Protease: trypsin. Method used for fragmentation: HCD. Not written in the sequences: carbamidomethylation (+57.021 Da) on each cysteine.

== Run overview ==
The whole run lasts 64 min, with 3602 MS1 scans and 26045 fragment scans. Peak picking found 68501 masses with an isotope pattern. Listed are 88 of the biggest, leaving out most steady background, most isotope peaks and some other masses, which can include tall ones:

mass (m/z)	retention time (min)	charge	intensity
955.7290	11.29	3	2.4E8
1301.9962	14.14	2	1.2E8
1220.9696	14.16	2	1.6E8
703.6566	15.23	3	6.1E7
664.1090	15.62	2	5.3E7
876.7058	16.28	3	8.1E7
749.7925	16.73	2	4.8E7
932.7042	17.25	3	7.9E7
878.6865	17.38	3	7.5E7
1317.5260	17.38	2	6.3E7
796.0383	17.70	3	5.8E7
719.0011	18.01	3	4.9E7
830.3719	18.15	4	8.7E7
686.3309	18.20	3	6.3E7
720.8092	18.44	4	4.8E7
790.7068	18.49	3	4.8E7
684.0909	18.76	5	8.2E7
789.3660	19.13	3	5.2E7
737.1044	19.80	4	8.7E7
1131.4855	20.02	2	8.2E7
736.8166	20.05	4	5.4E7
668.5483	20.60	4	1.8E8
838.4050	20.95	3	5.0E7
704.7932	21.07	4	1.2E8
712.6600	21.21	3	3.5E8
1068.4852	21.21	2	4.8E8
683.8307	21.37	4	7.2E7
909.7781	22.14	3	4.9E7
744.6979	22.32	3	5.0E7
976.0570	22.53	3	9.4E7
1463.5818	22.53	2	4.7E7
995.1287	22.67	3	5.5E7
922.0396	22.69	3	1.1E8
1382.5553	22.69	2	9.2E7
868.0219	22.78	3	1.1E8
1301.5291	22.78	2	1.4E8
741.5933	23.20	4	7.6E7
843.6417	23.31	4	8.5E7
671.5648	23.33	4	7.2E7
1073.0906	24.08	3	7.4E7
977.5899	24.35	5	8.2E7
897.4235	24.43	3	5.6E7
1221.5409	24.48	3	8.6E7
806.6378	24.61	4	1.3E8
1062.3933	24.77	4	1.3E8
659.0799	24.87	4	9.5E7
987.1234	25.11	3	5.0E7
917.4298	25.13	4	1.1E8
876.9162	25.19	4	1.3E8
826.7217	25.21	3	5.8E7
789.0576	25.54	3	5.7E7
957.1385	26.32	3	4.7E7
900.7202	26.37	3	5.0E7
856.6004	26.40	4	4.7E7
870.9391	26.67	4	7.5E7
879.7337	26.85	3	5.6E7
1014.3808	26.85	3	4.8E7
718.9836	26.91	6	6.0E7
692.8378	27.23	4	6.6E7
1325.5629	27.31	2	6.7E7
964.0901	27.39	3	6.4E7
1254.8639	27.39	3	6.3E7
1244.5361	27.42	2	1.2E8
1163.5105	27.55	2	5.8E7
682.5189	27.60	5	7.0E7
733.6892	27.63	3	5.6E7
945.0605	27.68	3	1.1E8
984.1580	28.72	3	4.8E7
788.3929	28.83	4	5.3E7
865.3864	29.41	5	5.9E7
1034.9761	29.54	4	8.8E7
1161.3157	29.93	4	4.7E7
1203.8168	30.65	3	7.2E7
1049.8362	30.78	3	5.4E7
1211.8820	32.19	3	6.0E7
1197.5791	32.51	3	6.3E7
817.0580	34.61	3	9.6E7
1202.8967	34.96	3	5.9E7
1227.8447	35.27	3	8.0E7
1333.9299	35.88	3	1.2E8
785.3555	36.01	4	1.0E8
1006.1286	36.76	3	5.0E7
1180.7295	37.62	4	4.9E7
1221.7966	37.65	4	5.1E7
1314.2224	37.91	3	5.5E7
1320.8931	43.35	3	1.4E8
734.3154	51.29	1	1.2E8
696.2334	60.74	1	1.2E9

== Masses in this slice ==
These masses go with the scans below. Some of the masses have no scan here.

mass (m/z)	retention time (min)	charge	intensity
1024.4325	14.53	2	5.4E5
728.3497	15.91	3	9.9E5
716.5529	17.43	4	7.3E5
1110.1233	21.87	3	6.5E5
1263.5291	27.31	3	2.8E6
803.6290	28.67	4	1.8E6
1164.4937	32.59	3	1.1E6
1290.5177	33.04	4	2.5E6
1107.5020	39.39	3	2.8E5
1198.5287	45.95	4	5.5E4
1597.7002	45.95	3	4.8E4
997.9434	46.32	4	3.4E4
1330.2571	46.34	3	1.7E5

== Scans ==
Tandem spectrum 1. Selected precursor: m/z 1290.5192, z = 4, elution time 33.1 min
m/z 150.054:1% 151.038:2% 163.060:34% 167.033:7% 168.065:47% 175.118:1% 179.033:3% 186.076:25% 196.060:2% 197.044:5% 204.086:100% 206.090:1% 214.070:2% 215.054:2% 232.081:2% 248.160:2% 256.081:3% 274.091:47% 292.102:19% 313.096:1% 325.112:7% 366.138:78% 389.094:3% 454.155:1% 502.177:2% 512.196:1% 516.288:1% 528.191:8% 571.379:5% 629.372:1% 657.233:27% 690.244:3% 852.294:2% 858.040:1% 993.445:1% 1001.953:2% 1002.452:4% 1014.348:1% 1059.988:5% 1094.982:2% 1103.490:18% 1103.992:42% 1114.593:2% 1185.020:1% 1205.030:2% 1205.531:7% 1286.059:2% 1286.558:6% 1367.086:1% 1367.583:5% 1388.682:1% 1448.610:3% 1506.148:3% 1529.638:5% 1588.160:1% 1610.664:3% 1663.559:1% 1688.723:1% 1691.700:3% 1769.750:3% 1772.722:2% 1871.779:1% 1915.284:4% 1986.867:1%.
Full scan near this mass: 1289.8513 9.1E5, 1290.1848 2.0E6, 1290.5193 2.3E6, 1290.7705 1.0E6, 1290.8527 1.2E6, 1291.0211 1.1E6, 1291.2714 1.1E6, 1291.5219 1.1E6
Peptide: unidentified

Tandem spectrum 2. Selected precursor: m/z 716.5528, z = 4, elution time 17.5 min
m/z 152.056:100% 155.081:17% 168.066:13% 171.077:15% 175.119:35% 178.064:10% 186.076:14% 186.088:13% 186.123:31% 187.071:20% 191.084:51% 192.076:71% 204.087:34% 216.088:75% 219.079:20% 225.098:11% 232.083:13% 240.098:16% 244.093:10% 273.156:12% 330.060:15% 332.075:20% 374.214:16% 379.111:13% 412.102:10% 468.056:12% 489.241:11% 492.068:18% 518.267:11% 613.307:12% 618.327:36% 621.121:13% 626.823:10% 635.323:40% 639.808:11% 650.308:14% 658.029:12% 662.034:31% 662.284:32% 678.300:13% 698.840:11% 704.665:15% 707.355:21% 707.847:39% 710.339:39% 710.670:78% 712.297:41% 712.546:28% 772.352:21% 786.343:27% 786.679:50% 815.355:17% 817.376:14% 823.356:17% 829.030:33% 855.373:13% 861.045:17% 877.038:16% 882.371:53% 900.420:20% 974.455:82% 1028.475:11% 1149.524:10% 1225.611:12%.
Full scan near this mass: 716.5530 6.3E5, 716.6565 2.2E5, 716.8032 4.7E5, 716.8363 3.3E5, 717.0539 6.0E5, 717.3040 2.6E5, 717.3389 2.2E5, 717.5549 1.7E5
Peptide: SMCQGNRDENQSINHQM(+15.99)AQEDAQR
Match confidence: 90%
Other contenders: n/a
Explained peaks:
- 882.37: y(22)(3+)
- 191.08: a(2)
- 786.68: y(20)(3+) 13C
- 712.30: prec-NH3(4+)
- 175.12: y(1)
- 829.03: y(21)(3+)
- 662.28: y(22)(4+) 13C
- 662.03: y(22)(4+)
- 712.55: prec-NH3(4+) 13C
- 786.34: y(20)(3+)
- 772.35: y(13)(2+)
- 219.08: b(2)
- 900.42: y(8)-CH4SO
- 374.21: y(3)
- 817.38: y(7)
- 379.11: b(3)
- 489.24: y(4)
- 1028.48: y(9)-CH4SO

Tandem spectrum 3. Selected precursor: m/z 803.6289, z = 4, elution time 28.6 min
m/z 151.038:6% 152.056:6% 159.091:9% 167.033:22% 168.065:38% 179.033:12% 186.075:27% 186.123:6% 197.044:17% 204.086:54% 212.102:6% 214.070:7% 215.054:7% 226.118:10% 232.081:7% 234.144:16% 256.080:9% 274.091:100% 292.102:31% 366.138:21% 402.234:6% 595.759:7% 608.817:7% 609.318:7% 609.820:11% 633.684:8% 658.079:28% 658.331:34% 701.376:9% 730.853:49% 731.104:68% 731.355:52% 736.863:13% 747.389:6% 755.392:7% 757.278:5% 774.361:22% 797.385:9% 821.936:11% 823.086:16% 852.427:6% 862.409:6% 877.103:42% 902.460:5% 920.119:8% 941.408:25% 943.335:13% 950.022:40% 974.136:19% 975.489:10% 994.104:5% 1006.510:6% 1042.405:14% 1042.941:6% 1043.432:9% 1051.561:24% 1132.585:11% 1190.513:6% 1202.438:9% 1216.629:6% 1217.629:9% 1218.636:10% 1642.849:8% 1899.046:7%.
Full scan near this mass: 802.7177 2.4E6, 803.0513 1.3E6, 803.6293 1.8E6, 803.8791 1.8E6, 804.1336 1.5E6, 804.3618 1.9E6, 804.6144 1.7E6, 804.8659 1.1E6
Peptide: no peptide assigned

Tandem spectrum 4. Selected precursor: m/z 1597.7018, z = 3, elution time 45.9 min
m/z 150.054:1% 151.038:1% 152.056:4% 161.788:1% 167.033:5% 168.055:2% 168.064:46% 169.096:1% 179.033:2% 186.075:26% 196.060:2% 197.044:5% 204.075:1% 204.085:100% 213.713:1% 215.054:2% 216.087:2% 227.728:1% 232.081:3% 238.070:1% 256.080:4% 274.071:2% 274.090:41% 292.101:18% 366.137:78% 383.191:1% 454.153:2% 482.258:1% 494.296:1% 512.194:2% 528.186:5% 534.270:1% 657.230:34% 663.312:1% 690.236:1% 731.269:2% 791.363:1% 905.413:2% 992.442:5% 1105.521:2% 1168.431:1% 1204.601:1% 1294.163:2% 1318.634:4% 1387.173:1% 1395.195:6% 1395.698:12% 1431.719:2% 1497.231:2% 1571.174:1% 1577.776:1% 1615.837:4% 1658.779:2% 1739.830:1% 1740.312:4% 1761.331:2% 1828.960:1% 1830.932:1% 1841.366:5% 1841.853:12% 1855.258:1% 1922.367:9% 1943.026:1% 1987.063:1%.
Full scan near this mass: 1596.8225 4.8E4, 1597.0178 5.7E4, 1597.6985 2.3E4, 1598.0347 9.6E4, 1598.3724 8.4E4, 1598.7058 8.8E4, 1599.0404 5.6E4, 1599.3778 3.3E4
Peptide: GTGNDTVLNVALLNVISNQECNIK carrying about 2205 Da of N-glycan of unsettled composition
Match confidence: 90%
Other contenders: n/a
Explained peaks:
- 204.09: HexNAc
- 366.14: HexHexNAc
- 168.06: HexNAc-2H2O
- 274.09: NeuAc-H2O
- 657.23: HexHexNAcNeuAc
- 186.08: HexNAc-H2O
- 292.10: NeuAc
- 1395.70: Y1(2+) 13C
- 1395.20: Y1(2+)
- 528.19: Hex2HexNAc
- 992.44: y(8)
- 1615.84: y(14)
- 1318.63: y(11)
- 1431.72: y(12)
- 1105.52: y(9)
- 1658.78: Y4(2+)
- 905.41: y(7)
- 534.27: y(4)
- 1739.83: Y5(2+)
- 663.31: y(5)
- 1577.78: Y3(2+)
- 1204.60: y(10)
- 1828.96: y(16)
- 791.36: y(6)

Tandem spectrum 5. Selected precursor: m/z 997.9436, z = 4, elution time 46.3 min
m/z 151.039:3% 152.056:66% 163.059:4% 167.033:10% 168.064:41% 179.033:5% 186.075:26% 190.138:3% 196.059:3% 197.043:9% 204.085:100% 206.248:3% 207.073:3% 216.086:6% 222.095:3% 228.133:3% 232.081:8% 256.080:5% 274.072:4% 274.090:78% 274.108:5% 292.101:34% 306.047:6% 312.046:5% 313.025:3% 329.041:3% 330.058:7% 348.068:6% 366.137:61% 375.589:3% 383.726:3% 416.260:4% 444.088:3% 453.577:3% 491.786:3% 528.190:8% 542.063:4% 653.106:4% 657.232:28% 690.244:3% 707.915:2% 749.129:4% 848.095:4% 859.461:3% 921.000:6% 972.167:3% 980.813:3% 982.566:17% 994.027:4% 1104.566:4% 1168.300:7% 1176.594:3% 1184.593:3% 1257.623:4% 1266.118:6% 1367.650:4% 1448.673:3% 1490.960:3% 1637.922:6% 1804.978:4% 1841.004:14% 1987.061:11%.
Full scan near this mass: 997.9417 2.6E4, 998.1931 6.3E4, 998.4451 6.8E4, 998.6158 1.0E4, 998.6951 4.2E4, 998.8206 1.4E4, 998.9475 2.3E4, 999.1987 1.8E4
Peptide: N(+2350.83)LTEVVPQLLDQLR
Match confidence: 90%
Other contenders: n/a
Explained peaks:
- 204.09: HexNAc
- 274.09: NeuAc-H2O
- 366.14: HexHexNAc
- 168.06: HexNAc-2H2O
- 292.10: NeuAc
- 657.23: HexHexNAcNeuAc
- 186.08: HexNAc-H2O
- 982.57: y(8)
- 1841.00: Y1
- 1987.06: Y1+Fuc
- 528.19: Hex2HexNAc
- 921.00: Y1(2+)
- 1637.92: Y0
- 994.03: Y1+Fuc(2+)
- 416.26: y(3)
- 491.79: y(8)(2+)
- 228.13: b(2)
- 1184.59: Y4(2+)

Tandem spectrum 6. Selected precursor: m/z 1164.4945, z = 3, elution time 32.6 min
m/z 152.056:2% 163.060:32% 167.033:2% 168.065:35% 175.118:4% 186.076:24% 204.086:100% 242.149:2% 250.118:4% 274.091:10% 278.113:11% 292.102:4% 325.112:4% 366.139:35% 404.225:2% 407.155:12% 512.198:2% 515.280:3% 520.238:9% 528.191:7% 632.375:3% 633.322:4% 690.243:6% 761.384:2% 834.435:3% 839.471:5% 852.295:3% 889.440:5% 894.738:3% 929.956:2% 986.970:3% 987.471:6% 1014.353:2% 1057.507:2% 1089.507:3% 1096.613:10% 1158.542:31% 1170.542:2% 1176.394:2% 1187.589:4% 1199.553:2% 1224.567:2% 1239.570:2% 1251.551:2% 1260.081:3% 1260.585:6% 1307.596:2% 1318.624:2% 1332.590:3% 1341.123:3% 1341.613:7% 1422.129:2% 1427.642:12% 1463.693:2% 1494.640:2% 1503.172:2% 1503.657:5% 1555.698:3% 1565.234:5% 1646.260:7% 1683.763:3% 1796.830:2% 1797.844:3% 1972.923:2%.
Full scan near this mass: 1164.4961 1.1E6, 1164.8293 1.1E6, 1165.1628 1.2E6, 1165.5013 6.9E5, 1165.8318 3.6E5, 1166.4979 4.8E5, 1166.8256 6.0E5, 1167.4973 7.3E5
Peptide: NYEIIQQPMSYDNLTQR, glycosylated (about 1378 Da of glycan, composition uncertain)
Match confidence: 90%
Other contenders: n/a
Explained peaks:
- 204.09: HexNAc
- 168.07: HexNAc-2H2O
- 366.14: HexHexNAc
- 1158.54: Y1(2+)
- 186.08: HexNAc-H2O
- 407.16: b(3)
- 278.11: b(2)
- 520.24: b(4)
- 528.19: Hex2HexNAc
- 1260.59: Y2(2+) 13C
- 889.44: b(7)
- 175.12: y(1)
- 250.12: a(2)
- 633.32: b(5)
- 1260.08: Y2(2+)
- 1224.57: y(10)
- 761.38: b(6)
- 1503.17: Y5(2+)
- 404.23: y(3)
- 242.15: internal IQ
- 1422.13: Y4(2+)

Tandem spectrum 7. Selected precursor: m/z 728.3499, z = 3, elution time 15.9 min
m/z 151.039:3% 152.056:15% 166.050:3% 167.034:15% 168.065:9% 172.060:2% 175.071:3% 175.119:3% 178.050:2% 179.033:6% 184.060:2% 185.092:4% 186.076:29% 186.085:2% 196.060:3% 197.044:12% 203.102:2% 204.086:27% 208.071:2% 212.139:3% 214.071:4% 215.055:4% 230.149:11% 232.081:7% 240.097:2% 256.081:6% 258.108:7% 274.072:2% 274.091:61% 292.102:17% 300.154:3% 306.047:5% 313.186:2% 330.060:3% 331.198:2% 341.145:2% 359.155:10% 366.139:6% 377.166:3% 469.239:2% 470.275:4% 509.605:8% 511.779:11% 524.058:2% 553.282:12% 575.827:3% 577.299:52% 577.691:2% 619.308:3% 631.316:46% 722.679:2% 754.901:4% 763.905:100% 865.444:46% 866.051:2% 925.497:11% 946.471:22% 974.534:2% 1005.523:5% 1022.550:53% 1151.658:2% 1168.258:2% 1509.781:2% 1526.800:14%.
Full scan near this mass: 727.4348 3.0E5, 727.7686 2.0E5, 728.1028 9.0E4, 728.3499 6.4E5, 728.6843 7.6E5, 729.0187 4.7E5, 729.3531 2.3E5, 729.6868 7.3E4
Peptide: SSTTKPPFKPHGSR with O-linked sugar of composition HexNAc1Hex1NeuAc1 (+656.228 Da) (unlocalised)
Match confidence: 90%
Other contenders: n/a
Explained peaks:
- 763.91: Y0(2+)
- 274.09: NeuAc-H2O
- 1022.55: y(9)
- 577.30: Y1(3+)
- 865.44: Y1(2+)
- 186.08: HexNAc-H2O
- 204.09: HexNAc
- 292.10: NeuAc
- 1526.80: Y0
- 553.28: y(5)
- 230.15: internal TK
- 511.78: y(9)(2+)
- 925.50: y(8)
- 359.16: b(4)-H2O
- 168.07: HexNAc-2H2O
- 509.61: Y0(3+)
- 258.11: b(3)-H2O
- 366.14: HexHexNAc
- 1005.52: y(9)-NH3
- 470.28: internal KPPF
- 185.09: internal TT-H2O
- 212.14: internal TK-H2O
- 377.17: b(4)
- 575.83: y(10)(2+)
- 175.07: b(2)
- 175.12: y(1)
- 974.53: b(9)
- 203.10: internal TT
- 313.19: internal TTK-H2O
- 331.20: internal TTK

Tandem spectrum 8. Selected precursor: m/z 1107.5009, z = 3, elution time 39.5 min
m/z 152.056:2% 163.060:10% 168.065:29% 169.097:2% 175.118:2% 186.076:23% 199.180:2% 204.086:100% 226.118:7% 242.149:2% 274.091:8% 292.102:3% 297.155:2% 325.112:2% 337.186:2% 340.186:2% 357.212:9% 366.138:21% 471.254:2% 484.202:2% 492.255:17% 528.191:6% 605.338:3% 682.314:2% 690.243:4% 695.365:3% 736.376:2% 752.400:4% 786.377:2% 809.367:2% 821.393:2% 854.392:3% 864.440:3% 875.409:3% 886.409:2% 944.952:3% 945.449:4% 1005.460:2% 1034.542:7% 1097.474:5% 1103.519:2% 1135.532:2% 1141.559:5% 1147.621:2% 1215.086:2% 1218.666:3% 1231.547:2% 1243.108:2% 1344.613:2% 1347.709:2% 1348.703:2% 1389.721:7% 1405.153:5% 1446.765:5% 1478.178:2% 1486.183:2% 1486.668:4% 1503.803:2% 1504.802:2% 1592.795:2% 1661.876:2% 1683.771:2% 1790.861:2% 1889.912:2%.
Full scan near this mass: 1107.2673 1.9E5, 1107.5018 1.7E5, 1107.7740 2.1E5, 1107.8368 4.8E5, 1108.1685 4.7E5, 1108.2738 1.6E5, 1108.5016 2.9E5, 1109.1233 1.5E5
Peptide: AMNTSQVEALGIQMLPGYR plus an N-glycan near 1241 Da; its composition is open
Match confidence: 90%
Other contenders: n/a
Explained peaks:
- 204.09: HexNAc
- 168.07: HexNAc-2H2O
- 186.08: HexNAc-H2O
- 366.14: HexHexNAc
- 492.26: y(4)
- 1034.54: y(9)
- 528.19: Hex2HexNAc
- 1405.15: Y4(2+)
- 1446.77: y(13)
- 1141.56: Y1(2+)
- 864.44: y(7)
- 605.34: y(5)
- 1218.67: y(11)
- 1348.70: y(12) 13C
- 175.12: y(1)
- 1347.71: y(12)
- 1147.62: y(10)
- 242.15: internal IQ
- 1243.11: Y2(2+)
- 736.38: y(6)
- 1661.88: y(15)
- 1486.18: Y5(2+)

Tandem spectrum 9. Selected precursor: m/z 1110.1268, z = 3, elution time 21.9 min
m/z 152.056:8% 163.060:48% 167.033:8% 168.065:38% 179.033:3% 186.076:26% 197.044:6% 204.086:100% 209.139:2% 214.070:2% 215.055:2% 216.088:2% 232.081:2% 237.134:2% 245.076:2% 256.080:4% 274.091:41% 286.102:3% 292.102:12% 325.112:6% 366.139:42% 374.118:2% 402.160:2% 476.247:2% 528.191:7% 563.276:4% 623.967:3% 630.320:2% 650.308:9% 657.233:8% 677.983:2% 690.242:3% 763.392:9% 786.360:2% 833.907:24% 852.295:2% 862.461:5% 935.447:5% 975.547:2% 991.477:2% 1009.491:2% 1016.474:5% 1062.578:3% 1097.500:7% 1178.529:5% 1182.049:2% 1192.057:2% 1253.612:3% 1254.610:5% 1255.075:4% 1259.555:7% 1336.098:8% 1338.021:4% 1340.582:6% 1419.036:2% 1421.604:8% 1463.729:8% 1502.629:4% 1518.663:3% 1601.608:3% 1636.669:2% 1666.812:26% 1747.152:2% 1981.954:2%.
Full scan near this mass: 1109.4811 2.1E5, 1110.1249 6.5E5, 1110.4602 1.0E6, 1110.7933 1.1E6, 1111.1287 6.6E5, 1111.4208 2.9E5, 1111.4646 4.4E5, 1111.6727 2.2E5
Peptide: SENASLVLSSSNQK with an N-glycan of about 1865 Da, composition not settled
Match confidence: 90%
Other contenders: n/a
Explained peaks:
- 204.09: HexNAc
- 366.14: HexHexNAc
- 168.07: HexNAc-2H2O
- 186.08: HexNAc-H2O
- 1666.81: Y1
- 833.91: Y1(2+)
- 763.39: y(7)
- 650.31: y(6)
- 1463.73: Y0
- 528.19: Hex2HexNAc
- 1097.50: Y4(2+)
- 1016.47: Y3(2+)
- 1178.53: Y5(2+)
- 935.45: Y2(2+)
- 862.46: y(8)
- 563.28: y(5)
- 1062.58: y(10)
- 623.97: Y2(3+)
- 975.55: y(9)
- 677.98: Y3(3+)
- 476.25: y(4)
- 402.16: b(4)

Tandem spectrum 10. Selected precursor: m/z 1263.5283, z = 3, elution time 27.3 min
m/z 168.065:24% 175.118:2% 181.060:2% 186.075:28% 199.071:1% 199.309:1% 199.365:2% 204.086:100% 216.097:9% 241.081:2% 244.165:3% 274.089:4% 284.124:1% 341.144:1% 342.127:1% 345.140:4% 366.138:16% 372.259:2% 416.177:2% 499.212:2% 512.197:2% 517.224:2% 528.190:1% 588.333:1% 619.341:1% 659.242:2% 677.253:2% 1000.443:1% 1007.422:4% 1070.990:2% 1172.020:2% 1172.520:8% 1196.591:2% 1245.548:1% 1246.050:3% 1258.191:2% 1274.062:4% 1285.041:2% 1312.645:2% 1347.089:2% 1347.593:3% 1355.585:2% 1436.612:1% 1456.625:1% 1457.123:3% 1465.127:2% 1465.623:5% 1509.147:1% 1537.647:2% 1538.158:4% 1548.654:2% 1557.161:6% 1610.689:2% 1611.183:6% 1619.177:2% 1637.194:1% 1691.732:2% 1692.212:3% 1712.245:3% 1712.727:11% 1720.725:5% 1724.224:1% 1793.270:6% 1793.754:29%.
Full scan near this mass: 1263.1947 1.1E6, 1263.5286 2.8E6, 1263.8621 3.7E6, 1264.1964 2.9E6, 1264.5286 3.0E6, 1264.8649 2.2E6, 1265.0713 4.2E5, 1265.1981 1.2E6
Peptide: no peptide assigned

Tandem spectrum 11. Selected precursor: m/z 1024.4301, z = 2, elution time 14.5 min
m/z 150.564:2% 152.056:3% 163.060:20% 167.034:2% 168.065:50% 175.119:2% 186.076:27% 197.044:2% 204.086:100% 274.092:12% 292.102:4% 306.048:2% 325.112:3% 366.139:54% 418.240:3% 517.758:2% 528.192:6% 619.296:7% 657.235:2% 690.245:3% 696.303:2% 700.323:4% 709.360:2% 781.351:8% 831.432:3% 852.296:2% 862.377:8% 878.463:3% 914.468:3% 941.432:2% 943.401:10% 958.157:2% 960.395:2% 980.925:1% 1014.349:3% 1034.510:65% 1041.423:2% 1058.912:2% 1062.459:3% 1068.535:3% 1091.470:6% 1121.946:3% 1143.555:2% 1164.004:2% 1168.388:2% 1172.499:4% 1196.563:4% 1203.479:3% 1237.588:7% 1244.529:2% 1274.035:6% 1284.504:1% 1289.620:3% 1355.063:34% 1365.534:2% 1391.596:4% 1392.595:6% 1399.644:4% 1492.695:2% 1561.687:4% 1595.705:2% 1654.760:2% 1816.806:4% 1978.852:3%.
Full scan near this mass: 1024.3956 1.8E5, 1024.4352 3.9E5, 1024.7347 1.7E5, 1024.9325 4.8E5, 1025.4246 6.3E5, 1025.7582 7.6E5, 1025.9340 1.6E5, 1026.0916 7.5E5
Peptide: AINDTAAR carrying about 1216 Da of N-glycan of unsettled composition
Match confidence: 90%
Other contenders: n/a
Explained peaks:
- 204.09: HexNAc
- 1034.51: Y1
- 366.14: HexHexNAc
- 168.07: HexNAc-2H2O
- 186.08: HexNAc-H2O
- 781.35: Y4(2+)
- 862.38: Y5(2+)
- 1237.59: Y2
- 619.30: Y2(2+)
- 528.19: Hex2HexNAc
- 700.32: Y3(2+)
- 1561.69: Y4
- 1399.64: Y3
- 418.24: y(4)
- 831.43: Y0
- 175.12: y(1)
- 517.76: Y1(2+)

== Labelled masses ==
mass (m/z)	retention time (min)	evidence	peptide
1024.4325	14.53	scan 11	AINDTAAR carrying about 1216 Da of N-glycan of unsettled composition
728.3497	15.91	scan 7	SSTTKPPFKPHGSR plus O-linked sugar of composition HexNAc1Hex1NeuAc1 (+656.228 Da), site not determined
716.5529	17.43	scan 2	SMCQGNRDENQSINHQM(+15.99)AQEDAQR
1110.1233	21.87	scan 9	SENASLVLSSSNQK with an N-glycan of about 1865 Da, composition not settled
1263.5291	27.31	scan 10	unknown
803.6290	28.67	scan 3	unknown
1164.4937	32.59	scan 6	NYEIIQQPMSYDNLTQR with an N-glycan of about 1378 Da, composition not settled
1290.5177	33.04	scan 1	unknown
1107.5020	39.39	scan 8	AMNTSQVEALGIQMLPGYR carrying about 1241 Da of N-glycan of unsettled composition
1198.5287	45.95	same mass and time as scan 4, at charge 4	GTGNDTVLNVALLNVISNQECNIK carrying about 2205 Da of N-glycan of unsettled composition
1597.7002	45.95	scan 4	GTGNDTVLNVALLNVISNQECNIK plus an N-glycan near 2205 Da; its composition is open
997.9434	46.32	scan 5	N(+2350.83)LTEVVPQLLDQLR
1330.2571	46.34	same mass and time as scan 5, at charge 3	N(+2350.83)LTEVVPQLLDQLR